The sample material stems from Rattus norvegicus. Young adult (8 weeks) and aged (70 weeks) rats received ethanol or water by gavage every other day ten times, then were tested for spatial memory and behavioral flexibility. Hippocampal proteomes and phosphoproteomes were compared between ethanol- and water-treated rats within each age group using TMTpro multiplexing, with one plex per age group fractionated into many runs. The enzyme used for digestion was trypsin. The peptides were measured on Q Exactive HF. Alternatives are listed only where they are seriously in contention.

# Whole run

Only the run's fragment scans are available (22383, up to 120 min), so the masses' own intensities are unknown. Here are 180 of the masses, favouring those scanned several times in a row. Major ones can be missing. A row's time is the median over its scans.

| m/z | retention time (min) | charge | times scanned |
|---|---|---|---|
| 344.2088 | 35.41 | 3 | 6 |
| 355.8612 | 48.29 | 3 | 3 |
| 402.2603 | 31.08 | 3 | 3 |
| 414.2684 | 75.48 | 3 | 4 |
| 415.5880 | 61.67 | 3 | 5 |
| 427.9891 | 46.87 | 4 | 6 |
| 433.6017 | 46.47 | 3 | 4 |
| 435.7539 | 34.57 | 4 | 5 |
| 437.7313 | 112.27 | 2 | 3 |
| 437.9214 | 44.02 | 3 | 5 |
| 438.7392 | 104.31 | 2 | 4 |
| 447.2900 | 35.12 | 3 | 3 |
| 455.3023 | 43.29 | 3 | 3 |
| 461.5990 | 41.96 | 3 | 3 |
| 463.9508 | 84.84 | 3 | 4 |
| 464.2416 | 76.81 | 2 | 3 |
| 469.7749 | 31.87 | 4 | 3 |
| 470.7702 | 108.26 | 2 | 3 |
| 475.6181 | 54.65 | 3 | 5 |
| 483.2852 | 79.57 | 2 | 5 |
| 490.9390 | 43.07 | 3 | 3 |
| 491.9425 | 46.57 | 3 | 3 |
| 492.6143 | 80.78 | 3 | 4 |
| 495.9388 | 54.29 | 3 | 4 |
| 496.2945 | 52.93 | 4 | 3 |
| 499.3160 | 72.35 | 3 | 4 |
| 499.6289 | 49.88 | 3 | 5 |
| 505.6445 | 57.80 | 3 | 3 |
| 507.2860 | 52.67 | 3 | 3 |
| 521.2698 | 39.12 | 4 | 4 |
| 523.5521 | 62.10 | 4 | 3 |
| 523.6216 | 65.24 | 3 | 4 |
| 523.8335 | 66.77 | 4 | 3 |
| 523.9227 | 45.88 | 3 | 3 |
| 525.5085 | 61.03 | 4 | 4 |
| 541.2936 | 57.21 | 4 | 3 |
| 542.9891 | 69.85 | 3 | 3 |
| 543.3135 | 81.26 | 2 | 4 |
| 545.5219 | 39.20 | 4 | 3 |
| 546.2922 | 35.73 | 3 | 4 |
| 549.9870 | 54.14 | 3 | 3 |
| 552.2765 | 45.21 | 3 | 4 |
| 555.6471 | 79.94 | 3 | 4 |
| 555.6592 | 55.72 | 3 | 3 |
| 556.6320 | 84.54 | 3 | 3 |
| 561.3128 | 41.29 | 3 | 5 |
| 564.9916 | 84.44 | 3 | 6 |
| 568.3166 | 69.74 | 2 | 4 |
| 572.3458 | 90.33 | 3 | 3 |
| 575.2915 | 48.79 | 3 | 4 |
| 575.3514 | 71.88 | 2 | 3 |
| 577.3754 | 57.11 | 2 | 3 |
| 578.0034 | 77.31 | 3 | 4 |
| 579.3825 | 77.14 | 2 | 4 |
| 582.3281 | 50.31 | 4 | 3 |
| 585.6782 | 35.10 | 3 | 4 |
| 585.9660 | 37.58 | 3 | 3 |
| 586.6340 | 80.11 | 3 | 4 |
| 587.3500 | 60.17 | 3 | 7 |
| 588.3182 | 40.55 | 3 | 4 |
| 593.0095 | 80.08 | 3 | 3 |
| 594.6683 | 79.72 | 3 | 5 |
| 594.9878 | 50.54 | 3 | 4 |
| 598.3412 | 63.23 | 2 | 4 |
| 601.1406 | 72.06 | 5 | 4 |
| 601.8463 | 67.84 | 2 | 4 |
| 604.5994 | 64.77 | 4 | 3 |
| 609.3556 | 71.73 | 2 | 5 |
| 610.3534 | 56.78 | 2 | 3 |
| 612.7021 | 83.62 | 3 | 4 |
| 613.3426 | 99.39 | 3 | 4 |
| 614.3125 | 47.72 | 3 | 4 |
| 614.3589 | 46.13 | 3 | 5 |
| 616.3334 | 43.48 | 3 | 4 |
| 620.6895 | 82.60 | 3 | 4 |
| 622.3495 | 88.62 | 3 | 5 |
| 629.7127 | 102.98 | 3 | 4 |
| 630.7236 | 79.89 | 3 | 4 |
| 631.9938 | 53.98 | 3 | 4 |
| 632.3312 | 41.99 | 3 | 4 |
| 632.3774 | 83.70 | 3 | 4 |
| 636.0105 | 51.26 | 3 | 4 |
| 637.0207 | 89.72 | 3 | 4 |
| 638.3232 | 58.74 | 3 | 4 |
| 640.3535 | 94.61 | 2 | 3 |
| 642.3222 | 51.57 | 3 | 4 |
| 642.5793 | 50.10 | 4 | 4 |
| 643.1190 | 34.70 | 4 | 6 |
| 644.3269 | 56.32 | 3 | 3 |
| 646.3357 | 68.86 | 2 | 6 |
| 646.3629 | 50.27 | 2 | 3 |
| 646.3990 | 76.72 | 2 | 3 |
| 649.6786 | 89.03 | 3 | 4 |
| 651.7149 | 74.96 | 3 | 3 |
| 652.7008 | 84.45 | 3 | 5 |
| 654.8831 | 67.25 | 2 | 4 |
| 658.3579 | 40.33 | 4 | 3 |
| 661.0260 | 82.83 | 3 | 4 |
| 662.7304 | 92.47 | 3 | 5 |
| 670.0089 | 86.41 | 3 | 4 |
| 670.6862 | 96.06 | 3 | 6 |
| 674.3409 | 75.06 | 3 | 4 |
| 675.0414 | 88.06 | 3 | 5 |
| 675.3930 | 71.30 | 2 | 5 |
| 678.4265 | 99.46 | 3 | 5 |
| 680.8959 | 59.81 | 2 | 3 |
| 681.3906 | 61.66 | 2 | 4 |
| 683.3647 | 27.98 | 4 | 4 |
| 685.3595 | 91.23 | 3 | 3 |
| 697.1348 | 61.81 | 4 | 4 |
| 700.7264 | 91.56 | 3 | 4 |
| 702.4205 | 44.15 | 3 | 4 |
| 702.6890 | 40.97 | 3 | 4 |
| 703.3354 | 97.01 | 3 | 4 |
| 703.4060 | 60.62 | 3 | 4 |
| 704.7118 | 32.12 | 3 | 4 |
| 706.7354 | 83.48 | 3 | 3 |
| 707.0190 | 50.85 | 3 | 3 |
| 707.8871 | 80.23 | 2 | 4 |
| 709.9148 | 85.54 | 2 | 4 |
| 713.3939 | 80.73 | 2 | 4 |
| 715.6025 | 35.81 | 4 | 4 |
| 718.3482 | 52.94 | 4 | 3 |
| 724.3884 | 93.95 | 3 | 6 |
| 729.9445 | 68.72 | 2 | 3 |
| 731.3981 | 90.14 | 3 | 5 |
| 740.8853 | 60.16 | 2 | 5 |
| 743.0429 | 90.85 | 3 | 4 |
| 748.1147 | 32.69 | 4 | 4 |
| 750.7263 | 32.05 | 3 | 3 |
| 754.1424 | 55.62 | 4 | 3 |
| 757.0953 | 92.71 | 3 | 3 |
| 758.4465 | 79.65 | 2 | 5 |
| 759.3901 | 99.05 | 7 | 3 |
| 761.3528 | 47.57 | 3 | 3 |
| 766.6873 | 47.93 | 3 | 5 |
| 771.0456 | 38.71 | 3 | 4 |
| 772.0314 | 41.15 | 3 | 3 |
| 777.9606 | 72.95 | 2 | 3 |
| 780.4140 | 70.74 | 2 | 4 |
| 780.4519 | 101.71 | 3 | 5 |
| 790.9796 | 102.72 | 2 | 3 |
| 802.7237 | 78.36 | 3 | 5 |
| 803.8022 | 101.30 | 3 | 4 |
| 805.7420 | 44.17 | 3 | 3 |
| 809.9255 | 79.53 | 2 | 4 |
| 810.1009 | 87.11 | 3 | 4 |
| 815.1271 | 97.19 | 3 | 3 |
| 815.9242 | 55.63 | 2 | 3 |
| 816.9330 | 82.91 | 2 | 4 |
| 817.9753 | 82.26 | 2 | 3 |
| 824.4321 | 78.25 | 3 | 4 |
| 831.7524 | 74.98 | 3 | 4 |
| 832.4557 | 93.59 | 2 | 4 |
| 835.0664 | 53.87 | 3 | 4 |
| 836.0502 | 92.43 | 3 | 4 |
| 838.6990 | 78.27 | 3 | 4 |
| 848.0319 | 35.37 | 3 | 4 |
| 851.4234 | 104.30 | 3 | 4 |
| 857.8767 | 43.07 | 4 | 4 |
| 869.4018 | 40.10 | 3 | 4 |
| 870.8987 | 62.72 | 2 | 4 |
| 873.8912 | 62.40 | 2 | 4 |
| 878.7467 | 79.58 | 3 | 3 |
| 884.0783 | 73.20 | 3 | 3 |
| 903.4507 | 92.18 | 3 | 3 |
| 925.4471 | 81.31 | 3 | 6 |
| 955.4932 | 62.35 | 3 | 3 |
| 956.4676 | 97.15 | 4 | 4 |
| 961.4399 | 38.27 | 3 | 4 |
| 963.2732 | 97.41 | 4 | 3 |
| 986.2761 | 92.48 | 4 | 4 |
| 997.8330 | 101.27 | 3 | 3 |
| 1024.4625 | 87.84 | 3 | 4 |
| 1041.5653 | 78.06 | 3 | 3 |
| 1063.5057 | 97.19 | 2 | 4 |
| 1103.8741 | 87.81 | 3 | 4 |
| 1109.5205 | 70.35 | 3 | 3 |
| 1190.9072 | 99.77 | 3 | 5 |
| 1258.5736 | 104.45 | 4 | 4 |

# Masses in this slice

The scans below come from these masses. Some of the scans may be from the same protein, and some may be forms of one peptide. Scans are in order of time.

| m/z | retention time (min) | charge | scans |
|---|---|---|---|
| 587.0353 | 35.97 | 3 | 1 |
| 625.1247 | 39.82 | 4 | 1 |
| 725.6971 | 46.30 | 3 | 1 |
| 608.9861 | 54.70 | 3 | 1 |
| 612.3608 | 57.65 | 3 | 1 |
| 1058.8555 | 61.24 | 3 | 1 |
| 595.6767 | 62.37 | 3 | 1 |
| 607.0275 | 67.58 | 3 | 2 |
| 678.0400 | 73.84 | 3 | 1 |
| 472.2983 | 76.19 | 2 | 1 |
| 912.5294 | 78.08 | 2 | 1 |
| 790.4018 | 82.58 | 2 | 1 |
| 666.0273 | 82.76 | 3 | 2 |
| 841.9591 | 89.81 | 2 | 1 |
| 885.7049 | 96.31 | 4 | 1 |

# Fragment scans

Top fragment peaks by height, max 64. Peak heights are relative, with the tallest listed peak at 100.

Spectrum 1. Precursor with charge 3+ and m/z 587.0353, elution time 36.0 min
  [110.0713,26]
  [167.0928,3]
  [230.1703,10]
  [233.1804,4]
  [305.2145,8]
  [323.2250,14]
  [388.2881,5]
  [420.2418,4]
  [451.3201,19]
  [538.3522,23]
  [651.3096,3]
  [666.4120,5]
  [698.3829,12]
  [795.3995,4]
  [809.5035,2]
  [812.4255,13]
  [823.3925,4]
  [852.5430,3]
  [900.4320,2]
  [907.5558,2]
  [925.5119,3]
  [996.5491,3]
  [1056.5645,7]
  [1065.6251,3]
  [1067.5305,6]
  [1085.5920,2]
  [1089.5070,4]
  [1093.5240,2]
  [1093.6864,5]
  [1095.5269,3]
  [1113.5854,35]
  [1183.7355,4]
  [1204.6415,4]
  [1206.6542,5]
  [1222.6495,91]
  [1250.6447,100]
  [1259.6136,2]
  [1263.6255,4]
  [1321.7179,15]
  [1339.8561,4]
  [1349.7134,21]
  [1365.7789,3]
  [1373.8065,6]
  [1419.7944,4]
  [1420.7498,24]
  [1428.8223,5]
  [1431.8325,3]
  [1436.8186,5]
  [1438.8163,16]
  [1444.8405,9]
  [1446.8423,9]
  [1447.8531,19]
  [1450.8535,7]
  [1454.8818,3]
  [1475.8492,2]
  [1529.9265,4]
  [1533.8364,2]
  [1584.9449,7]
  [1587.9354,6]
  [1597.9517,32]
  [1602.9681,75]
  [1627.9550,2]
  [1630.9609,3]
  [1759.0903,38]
Sequence: [TMTpro]-DK[TMTpro]IQQSK[TMTpro]
Certainty: 90%
Lower-ranked matches: none close
Explained peaks:
intact tag: 305.2145
b1: 420.2418
y1: 451.3201
y2: 538.3522
y3: 666.4120
b2: 852.5430
y5: 907.5558
b4: 1093.6864
y6: 1339.8561
parent: 1759.0903

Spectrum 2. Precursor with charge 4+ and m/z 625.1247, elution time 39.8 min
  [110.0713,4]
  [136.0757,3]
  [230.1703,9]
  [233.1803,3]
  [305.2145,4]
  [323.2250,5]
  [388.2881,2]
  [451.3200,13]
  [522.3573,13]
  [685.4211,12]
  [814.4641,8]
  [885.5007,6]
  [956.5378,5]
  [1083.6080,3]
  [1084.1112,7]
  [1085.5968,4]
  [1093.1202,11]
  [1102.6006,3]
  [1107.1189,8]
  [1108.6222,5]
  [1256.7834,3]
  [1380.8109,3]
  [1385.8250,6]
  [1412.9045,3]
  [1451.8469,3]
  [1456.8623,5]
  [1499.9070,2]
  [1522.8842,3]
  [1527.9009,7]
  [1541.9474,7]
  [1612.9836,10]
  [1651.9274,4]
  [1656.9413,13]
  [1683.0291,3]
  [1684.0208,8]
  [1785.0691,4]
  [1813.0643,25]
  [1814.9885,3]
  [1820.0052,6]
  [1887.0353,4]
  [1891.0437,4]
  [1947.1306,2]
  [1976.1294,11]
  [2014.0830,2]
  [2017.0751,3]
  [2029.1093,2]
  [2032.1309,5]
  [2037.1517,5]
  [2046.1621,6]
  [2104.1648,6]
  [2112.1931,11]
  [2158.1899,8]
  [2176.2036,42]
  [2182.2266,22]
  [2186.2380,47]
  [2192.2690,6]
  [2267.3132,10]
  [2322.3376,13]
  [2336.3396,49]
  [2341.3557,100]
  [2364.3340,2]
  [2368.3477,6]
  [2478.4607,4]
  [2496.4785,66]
Sequence: [TMTpro]-K[TMTpro]NK[TMTpro]EEAAEYAK[TMTpro]
Certainty: 99%
Lower-ranked matches: none close
Explained peaks:
immonium Y: 136.0757
intact tag: 305.2145
y1: 451.3200
y2: 522.3573
y3: 685.4211
y4: 814.4641
y5: 885.5007
y6: 956.5378
b4: 1412.9045
b5: 1541.9474
b6: 1612.9836
b7: 1684.0208
a8: 1785.0691
b8: 1813.0643
b9: 1976.1294

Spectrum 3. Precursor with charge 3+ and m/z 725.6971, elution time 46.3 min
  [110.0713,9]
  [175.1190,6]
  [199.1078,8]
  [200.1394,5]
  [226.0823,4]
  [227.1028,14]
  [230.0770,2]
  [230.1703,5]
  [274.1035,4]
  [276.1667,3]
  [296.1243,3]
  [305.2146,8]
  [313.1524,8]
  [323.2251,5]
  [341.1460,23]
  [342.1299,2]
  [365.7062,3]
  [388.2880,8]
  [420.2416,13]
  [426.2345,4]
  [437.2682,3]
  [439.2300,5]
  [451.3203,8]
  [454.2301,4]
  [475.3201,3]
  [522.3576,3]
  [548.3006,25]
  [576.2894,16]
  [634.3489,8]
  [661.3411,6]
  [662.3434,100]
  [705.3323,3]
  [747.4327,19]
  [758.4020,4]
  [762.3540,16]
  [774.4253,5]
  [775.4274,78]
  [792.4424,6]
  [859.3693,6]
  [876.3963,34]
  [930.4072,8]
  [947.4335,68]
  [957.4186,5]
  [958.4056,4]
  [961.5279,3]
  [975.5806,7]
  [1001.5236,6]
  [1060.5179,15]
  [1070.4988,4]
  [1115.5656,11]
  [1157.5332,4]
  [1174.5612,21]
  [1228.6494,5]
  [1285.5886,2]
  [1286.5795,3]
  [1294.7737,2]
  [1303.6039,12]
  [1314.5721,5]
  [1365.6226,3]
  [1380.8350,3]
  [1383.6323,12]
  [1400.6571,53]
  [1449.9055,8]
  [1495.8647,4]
Sequence: [TMTpro]-DQNLPENIANGEHYTR
Certainty: 99%
Lower-ranked matches: none close
Explained peaks:
immonium H: 110.0713
y1: 175.1190
int(PE-CO): 199.1078
int(PE): 227.1028
y2: 276.1667
intact tag: 305.2146
int(PEN): 341.1460
b1: 420.2416
y3: 439.2300
int(NLPE): 454.2301
b2: 548.3006
y4: 576.2894
a3: 634.3489
b3: 662.3434
y5: 705.3323
a4: 747.4327
b4-NH3: 758.4020
y6: 762.3540
b4: 775.4274
y7-NH3: 859.3693
y7: 876.3963
y8-NH3: 930.4072
y8: 947.4335
b6: 1001.5236
y9: 1060.5179
b7: 1115.5656
y10-NH3: 1157.5332
y10: 1174.5612
b8: 1228.6494
y11-H2O: 1285.5886
y11-NH3: 1286.5795
y11: 1303.6039
y12-NH3: 1383.6323
y12: 1400.6571

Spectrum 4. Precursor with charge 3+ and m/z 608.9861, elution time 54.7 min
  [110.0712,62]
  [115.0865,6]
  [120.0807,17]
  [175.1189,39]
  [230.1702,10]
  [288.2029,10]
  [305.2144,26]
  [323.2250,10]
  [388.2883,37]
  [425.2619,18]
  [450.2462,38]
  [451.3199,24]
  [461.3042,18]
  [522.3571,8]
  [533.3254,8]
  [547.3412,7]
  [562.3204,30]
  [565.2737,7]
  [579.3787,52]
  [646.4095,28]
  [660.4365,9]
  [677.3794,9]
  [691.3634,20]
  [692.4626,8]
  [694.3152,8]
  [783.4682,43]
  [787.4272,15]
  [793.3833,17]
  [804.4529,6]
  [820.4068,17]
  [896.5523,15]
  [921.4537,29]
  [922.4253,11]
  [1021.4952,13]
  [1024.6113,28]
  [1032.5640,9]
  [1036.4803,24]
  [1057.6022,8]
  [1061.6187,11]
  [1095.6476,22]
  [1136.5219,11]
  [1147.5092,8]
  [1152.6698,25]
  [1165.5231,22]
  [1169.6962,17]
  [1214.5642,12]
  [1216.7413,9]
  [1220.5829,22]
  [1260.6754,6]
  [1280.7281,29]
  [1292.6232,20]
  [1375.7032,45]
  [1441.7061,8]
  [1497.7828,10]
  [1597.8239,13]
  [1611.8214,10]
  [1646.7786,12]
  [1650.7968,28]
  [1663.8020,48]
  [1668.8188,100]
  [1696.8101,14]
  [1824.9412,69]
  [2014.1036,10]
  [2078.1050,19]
Sequence: [TMTpro]-LDRDVEVEDFQR
Certainty: 99%
Lower-ranked matches: none close
Explained peaks:
immonium F: 120.0807
y1: 175.1189
intact tag: 305.2144
y3: 450.2462
b2: 533.3254
y4: 565.2737
y5: 694.3152
b4-NH3: 787.4272
y6: 793.3833
b4: 804.4529
y7: 922.4253
y8: 1021.4952
b6: 1032.5640
y9: 1136.5219
b8: 1260.6754
y10: 1292.6232
b9: 1375.7032
parent: 1824.9412

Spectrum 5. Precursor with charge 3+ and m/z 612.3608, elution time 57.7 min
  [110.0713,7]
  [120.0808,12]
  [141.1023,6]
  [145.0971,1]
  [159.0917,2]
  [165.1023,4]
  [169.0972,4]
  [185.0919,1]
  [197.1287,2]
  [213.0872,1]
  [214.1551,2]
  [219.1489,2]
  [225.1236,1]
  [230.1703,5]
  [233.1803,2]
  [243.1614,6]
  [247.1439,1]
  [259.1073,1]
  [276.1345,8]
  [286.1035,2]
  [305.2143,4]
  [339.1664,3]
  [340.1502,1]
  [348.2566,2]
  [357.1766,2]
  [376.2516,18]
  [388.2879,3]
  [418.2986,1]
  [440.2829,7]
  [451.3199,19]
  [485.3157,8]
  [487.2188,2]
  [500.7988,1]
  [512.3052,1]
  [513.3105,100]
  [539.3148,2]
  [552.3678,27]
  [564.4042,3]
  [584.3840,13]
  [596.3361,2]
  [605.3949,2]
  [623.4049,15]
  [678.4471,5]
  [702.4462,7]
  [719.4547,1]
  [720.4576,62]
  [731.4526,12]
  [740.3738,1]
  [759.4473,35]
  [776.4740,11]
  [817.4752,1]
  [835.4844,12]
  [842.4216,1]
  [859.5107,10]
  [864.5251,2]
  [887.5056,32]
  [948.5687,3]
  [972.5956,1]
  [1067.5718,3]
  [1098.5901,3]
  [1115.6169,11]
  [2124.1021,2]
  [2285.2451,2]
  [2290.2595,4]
Sequence: [TMTpro]-AHVFQIDPATK[TMTpro]
Certainty: 99%
Lower-ranked matches: none close
Explained peaks:
immonium H: 110.0713
immonium F: 120.0808
int(PA-CO): 141.1023
int(PA): 169.0972
int(DP-CO): 185.0919
int(DP): 213.0872
int(VF-CO): 219.1489
int(VF): 247.1439
int(FQ): 276.1345
intact tag: 305.2143
a1: 348.2566
int(QID): 357.1766
b1: 376.2516
y1: 451.3199
a2: 485.3157
b6++: 500.7988
b2: 513.3105
y2: 552.3678
a3: 584.3840
y3-H2O: 605.3949
y3: 623.4049
y4-H2O: 702.4462
y4: 720.4576
a4: 731.4526
b4: 759.4473
y5-H2O: 817.4752
y5: 835.4844
a5: 859.5107
b5: 887.5056
y6: 948.5687
b7-NH3: 1098.5901
b7: 1115.6169

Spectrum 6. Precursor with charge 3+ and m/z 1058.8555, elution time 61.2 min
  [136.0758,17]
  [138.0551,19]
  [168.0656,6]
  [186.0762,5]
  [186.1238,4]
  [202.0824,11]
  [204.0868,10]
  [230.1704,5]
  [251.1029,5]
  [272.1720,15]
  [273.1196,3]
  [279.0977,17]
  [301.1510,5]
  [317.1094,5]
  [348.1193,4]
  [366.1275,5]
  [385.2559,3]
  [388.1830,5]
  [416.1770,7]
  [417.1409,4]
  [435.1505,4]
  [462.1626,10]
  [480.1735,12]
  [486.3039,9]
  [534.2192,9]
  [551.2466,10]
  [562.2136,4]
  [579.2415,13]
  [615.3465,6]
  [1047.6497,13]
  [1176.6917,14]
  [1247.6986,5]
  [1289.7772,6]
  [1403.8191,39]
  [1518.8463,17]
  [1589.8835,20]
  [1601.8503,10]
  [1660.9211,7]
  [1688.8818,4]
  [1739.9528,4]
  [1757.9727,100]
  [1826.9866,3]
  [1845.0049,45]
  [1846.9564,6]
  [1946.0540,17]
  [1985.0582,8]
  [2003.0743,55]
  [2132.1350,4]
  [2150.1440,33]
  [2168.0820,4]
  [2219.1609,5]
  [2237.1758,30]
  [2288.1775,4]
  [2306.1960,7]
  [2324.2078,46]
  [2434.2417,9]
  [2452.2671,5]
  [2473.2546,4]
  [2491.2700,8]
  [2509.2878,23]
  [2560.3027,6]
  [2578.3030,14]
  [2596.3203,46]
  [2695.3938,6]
Sequence: YDSNVSGQSSFGTSPAADNIEK[TMTpro]ETLPR
Certainty: 99%
Lower-ranked matches: none close
Explained peaks:
immonium Y: 136.0758
int(SN): 202.0824
a2: 251.1029
y2: 272.1720
int(SGQ): 273.1196
b2: 279.0977
int(SNV): 301.1510
int(DSN): 317.1094
b3-H2O: 348.1193
b3: 366.1275
y3: 385.2559
int(SNVS): 388.1830
int(DSNV): 416.1770
b4-H2O: 462.1626
b4: 480.1735
y4: 486.3039
a5: 551.2466
b5-NH3: 562.2136
b5: 579.2415
y5: 615.3465
y6: 1047.6497
y7: 1176.6917
y8: 1289.7772
y9: 1403.8191
y10: 1518.8463
y11: 1589.8835
y12: 1660.9211
y13-H2O: 1739.9528
y13: 1757.9727
y14-H2O: 1826.9866
y14: 1845.0049
y15: 1946.0540
y16-H2O: 1985.0582
y16: 2003.0743
y17-H2O: 2132.1350
y17: 2150.1440
y18-H2O: 2219.1609
y18: 2237.1758
y19-H2O: 2306.1960
y19: 2324.2078
y20-H2O: 2434.2417
y20: 2452.2671
y21-H2O: 2491.2700
y21: 2509.2878
y22-H2O: 2578.3030
y22: 2596.3203
y23: 2695.3938

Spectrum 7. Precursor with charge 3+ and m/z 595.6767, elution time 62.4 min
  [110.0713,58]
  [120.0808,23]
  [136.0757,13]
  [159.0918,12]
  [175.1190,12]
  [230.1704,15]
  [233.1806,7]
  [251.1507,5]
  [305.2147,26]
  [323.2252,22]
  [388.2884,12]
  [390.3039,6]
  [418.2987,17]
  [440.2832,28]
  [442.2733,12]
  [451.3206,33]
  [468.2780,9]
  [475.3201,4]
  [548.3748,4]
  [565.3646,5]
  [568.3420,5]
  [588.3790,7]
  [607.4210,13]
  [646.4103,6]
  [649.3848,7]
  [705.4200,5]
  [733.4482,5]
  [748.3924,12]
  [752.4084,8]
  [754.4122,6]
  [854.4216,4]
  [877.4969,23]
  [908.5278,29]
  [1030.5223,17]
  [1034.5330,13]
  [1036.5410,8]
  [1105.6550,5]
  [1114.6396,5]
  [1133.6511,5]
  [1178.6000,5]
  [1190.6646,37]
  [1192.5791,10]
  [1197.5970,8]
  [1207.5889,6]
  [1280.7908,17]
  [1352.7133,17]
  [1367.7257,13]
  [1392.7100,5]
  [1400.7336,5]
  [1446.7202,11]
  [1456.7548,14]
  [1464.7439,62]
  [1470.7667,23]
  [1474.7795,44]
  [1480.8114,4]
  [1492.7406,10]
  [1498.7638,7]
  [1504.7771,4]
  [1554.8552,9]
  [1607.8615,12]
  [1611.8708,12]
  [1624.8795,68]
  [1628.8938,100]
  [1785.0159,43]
Sequence: [TMTpro]-LFTDLFDRK[TMTpro] and a sodium ion in place of a proton (+21.982 Da), position not fixed by the fragments
Certainty: 35%
Lower-ranked matches: none close
Explained peaks:
immonium F: 120.0808
intact tag: 305.2147
a1: 390.3039
b1: 418.2987
y1: 451.3206
b2: 565.3646
y2: 607.4210
b7: 1178.6000
y8: 1367.7257
parent: 1785.0159

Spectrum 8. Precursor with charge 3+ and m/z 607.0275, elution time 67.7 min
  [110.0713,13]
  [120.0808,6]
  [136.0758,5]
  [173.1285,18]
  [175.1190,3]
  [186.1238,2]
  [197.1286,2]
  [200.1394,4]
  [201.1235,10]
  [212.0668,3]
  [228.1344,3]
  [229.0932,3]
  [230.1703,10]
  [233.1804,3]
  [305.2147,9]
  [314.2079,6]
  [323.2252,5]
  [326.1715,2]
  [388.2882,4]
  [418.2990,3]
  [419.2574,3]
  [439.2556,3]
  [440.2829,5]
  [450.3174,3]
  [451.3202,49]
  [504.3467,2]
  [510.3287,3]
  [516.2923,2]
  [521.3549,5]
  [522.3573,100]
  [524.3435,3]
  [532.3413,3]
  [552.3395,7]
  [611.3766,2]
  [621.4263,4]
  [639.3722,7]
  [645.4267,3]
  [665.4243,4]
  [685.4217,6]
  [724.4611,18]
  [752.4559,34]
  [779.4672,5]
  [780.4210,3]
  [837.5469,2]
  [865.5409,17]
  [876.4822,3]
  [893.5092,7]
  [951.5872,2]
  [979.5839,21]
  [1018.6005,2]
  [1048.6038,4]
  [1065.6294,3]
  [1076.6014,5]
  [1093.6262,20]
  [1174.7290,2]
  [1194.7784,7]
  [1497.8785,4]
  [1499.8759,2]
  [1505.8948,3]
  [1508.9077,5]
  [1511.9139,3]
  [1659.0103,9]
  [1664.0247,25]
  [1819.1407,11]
Sequence: unknown

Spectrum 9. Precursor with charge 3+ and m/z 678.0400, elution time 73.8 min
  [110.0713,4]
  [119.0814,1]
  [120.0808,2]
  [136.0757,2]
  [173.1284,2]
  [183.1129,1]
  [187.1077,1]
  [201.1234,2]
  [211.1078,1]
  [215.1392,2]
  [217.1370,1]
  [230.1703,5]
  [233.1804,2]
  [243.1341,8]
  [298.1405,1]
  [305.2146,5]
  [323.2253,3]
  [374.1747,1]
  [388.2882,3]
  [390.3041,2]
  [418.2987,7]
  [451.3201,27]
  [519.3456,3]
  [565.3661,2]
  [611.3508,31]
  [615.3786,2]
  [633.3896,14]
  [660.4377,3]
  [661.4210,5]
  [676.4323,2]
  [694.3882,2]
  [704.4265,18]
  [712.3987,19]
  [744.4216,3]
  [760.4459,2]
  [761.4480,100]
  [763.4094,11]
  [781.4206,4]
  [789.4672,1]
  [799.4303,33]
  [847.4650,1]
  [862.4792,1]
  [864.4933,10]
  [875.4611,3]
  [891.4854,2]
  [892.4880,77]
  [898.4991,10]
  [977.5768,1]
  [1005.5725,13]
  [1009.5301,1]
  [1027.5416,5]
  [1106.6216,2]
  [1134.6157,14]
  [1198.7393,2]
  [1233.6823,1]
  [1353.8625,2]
Sequence: [TMTpro]-LTNAGMLEVSTC[Carbamidomethyl]K[TMTpro]
Certainty: 99%
Lower-ranked matches: none close
Explained peaks:
int(VS): 187.1077
int(LE-CO): 215.1392
int(LE): 243.1341
intact tag: 305.2146
int(MLE): 374.1747
a1: 390.3041
b1: 418.2987
y1: 451.3201
b2: 519.3456
y2: 611.3508
b3-H2O: 615.3786
b3: 633.3896
a4: 676.4323
y3-H2O: 694.3882
b4: 704.4265
y3: 712.3987
b5-NH3: 744.4216
b5: 761.4480
y4-H2O: 781.4206
y4: 799.4303
a6: 864.4933
b6-NH3: 875.4611
b6: 892.4880
y5: 898.4991
a7: 977.5768
b7: 1005.5725
y6-H2O: 1009.5301
y6: 1027.5416
a8: 1106.6216
b8: 1134.6157
b9: 1233.6823

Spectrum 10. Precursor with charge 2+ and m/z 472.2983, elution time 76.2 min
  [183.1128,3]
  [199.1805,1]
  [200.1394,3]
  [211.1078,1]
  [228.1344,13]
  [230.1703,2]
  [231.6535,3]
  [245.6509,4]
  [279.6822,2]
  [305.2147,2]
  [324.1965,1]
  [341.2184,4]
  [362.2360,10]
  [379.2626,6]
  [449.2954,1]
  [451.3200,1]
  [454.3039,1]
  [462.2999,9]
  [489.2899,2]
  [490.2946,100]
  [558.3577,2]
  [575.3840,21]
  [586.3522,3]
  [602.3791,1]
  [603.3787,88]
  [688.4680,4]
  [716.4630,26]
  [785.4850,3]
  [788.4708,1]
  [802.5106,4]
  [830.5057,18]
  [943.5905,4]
Sequence: no confident match

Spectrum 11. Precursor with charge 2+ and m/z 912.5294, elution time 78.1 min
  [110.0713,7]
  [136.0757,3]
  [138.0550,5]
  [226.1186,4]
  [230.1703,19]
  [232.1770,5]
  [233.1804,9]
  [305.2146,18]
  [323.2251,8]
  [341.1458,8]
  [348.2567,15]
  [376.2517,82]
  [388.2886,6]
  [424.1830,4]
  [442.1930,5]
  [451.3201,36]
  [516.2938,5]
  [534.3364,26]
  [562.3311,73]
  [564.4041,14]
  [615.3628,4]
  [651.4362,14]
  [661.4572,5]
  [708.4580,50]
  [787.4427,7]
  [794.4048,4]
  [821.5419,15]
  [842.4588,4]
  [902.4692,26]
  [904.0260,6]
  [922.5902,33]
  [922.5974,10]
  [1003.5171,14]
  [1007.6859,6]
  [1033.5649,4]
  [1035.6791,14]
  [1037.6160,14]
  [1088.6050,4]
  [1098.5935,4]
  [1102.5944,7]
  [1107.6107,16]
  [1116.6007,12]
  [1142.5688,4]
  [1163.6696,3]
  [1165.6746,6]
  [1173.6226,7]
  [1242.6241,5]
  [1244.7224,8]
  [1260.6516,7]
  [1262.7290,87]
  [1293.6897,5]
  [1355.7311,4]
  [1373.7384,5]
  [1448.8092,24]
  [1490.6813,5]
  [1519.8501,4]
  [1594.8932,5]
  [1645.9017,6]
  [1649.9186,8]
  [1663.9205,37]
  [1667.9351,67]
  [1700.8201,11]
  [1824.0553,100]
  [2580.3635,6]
Sequence: [TMTpro]-AWPQDTIGSLK[TMTpro]
Certainty: 99%
Lower-ranked matches: none close
Explained peaks:
int(PQ): 226.1186
intact tag: 305.2146
int(PQD): 341.1458
a1: 348.2567
b1: 376.2517
int(PQDT): 442.1930
y1: 451.3201
a2: 534.3364
b2: 562.3311
y2: 564.4041
y3: 651.4362
y4: 708.4580
b4: 787.4427
y5: 821.5419
b5: 902.4692
y6: 922.5902
b6: 1003.5171
y7: 1037.6160
a7: 1088.6050
b7-H2O: 1098.5935
b7: 1116.6007
y8: 1165.6746
b8: 1173.6226
y9-H2O: 1244.7224
b9: 1260.6516
y9: 1262.7290
b10-H2O: 1355.7311
b10: 1373.7384
y10: 1448.8092
parent: 1824.0553

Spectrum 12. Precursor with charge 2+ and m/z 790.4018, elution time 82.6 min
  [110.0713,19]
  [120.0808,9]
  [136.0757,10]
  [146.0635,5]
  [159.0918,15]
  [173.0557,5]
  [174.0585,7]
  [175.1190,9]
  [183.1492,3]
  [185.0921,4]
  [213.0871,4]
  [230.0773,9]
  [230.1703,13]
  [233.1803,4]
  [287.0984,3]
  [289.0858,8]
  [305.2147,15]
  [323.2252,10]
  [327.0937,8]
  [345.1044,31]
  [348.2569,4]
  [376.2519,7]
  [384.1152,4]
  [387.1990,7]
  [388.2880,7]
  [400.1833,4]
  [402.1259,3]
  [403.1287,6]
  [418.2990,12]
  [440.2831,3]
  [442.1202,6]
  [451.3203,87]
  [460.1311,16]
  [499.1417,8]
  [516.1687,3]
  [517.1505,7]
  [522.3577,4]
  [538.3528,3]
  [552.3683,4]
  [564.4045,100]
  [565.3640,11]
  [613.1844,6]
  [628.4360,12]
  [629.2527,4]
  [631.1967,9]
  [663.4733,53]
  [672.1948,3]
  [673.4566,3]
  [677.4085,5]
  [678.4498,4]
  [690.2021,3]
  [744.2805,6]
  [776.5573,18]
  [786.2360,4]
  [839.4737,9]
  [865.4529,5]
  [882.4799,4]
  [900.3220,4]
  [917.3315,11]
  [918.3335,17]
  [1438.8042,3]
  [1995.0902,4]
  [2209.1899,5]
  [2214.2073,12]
Sequence: [Acetyl]-MDGGDDGNLVIK[TMTpro]
Certainty: 99%
Lower-ranked matches: none close
Explained peaks:
a1: 146.0635
int(DG): 173.0557
b1: 174.0585
int(DGG): 230.0773
int(DGN): 287.0984
b2: 289.0858
intact tag: 305.2147
int(DGGD): 345.1044
int(DGNL): 400.1833
int(DDGN): 402.1259
b4: 403.1287
y1: 451.3203
y2: 564.4045
y3: 663.4733
b7-H2O: 672.1948
b7: 690.2021
y4: 776.5573
b8-H2O: 786.2360
b9: 917.3315

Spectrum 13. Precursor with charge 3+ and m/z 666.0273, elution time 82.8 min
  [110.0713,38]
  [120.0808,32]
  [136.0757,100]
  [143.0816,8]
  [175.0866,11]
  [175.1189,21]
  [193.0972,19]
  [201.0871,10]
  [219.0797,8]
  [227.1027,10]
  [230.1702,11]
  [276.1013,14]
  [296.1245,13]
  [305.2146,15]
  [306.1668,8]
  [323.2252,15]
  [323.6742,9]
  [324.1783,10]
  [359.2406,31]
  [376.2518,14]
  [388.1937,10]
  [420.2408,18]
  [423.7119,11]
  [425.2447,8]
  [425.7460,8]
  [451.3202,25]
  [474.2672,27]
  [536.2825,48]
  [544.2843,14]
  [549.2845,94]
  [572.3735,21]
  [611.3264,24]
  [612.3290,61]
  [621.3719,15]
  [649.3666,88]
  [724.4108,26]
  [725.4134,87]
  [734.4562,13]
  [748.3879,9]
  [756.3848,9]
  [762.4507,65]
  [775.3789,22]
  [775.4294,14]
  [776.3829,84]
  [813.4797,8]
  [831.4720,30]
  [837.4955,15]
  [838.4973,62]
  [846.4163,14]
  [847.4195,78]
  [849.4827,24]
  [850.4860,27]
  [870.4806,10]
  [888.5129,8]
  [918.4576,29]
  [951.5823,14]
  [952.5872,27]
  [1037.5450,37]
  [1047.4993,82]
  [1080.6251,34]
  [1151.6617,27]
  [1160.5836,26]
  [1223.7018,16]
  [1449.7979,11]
Sequence: [TMTpro]-DEPEAAELILHDALR
Certainty: 99%
Lower-ranked matches: none close
Explained peaks:
immonium H: 110.0713
y1: 175.1189
intact tag: 305.2146
y5++: 306.1668
y3: 359.2406
b1: 420.2408
y4: 474.2672
b2: 549.2845
y5: 611.3264
y6: 724.4108
b4: 775.3789
y7: 837.4955
b5: 846.4163

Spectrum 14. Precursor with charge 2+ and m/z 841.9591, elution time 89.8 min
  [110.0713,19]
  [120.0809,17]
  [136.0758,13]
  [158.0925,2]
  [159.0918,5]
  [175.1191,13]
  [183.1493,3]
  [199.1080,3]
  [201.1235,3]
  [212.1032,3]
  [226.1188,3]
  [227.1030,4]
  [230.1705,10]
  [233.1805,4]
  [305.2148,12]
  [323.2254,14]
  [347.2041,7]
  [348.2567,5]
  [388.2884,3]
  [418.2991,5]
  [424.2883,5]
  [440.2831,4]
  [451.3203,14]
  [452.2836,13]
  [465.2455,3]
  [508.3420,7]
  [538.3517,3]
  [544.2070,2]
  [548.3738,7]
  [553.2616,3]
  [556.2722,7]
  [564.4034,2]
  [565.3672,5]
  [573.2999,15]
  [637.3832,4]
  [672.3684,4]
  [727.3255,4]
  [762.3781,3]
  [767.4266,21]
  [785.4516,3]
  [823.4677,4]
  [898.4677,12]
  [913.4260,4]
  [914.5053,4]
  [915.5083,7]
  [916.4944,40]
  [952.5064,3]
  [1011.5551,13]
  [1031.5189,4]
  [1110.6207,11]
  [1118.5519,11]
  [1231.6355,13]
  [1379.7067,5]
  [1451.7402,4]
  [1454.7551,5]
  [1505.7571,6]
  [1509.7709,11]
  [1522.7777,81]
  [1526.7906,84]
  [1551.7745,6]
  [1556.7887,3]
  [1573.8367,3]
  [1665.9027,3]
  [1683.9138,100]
Sequence: [TMTpro]-FLSDMLVPETAR
Certainty: 99%
Lower-ranked matches: none close
Explained peaks:
immonium F: 120.0809
y1-NH3: 158.0925
y1: 175.1191
intact tag: 305.2148
y3: 347.2041
a1: 424.2883
b1: 452.2836
y5-NH3: 556.2722
b2: 565.3672
y5: 573.2999
y6: 672.3684
b4: 767.4266
y7: 785.4516
b5: 898.4677
y8: 916.4944
b6: 1011.5551
y9: 1031.5189
b7: 1110.6207
y10: 1118.5519
y11: 1231.6355

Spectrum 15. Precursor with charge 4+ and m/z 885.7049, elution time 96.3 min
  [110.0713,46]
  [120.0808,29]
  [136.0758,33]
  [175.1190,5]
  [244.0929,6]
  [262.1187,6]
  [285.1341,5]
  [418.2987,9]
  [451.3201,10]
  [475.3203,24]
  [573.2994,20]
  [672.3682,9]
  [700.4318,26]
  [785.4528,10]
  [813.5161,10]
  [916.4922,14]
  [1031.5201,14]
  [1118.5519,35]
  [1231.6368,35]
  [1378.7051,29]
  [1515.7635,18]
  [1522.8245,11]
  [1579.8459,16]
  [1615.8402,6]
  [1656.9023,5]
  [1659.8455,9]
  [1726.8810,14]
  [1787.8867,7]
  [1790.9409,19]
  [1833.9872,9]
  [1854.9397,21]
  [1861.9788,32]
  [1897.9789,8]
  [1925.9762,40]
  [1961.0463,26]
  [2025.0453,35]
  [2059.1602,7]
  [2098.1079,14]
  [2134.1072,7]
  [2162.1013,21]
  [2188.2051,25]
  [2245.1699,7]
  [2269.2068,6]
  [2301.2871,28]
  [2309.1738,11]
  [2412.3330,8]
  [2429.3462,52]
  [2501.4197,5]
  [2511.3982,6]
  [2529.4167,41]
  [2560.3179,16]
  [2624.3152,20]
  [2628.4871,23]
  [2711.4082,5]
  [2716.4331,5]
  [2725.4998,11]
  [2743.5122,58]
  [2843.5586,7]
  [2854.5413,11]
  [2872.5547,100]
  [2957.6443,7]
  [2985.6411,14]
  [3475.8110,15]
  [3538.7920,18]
Relative to scan 14, this peptide measures about 1856.89 Da heavier. The peaks in common include that scan's y1, y5, y6, y7, y8, y9, y10 and y11. Moved by the same mass: that scan's b1 to 2309.1738 (b18 here), b4 to 2624.3152 (b21 here).
Sequence: [TMTpro]-IPDRPYSLFEGM[Oxidation]AGAVHFLSDMLVPETAR
Certainty: 99%
Lower-ranked matches: none close
Explained peaks:
immonium H: 110.0713
immonium F: 120.0808
immonium Y: 136.0758
y1: 175.1190
int(HF): 285.1341
b1: 418.2987
y5: 573.2994
y6: 672.3682
y7: 785.4528
y8: 916.4922
y9: 1031.5201
y10: 1118.5519
y11: 1231.6368
y12: 1378.7051
y13: 1515.7635
b10: 1522.8245
b11: 1579.8459
b12: 1726.8810
b14-CH4SO: 1790.9409
b14: 1854.9397
b15-CH4SO: 1861.9788
a15: 1897.9789
b15: 1925.9762
b16-CH4SO: 1961.0463
b16: 2025.0453
b17-CH4SO: 2098.1079
a17: 2134.1072
b17: 2162.1013
b18-CH4SO: 2245.1699
b18: 2309.1738
b21-CH4SO: 2560.3179
b21: 2624.3152

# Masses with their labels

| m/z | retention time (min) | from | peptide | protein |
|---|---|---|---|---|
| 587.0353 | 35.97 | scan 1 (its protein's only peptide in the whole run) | [TMTpro]-DK[TMTpro]IQQSK[TMTpro] | Csnk1g3 (rests on one peptide) |
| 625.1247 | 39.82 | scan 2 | [TMTpro]-K[TMTpro]NK[TMTpro]EEAAEYAK[TMTpro] | Rps6 |
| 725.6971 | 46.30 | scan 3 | [TMTpro]-DQNLPENIANGEHYTR | Slc22a23 |
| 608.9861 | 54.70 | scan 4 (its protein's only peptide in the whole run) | [TMTpro]-LDRDVEVEDFQR | Lama4 (rests on one peptide) |
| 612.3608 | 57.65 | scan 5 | [TMTpro]-AHVFQIDPATK[TMTpro] | Homer3 |
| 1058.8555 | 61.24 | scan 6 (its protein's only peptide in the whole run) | YDSNVSGQSSFGTSPAADNIEK[TMTpro]ETLPR | Ociad1 (rests on one peptide) |
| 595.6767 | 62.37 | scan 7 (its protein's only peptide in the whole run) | [TMTpro]-LFTDLFDRK[TMTpro] with a sodium ion in place of a proton (+21.982 Da) (unlocalised) (only a guess) | Csnk1g3, if the peptide is right (rests on one peptide) |
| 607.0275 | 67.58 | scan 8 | unknown | - |
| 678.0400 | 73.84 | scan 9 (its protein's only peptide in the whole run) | [TMTpro]-LTNAGMLEVSTC[Carbamidomethyl]K[TMTpro] | Stambpl1 (rests on one peptide) |
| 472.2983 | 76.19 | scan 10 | unknown | - |
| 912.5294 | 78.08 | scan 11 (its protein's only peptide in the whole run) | [TMTpro]-AWPQDTIGSLK[TMTpro] | Tmub1 (rests on one peptide) |
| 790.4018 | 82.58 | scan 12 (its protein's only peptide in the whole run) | [Acetyl]-MDGGDDGNLVIK[TMTpro] | Psme3ip1 (rests on one peptide) |
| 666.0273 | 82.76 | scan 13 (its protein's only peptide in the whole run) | [TMTpro]-DEPEAAELILHDALR | Ttc19 (rests on one peptide) |
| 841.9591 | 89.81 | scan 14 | [TMTpro]-FLSDMLVPETAR | Lancl2 |
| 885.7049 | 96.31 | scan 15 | [TMTpro]-IPDRPYSLFEGM[Oxidation]AGAVHFLSDMLVPETAR | Lancl2 |

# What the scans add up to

- Scans 14 and 15: 2 peptides of LanC like glutathione S-transferase 2 (Lancl2, A0ABK0LJ32). These scans cover residues 474-502 of its 514 residues.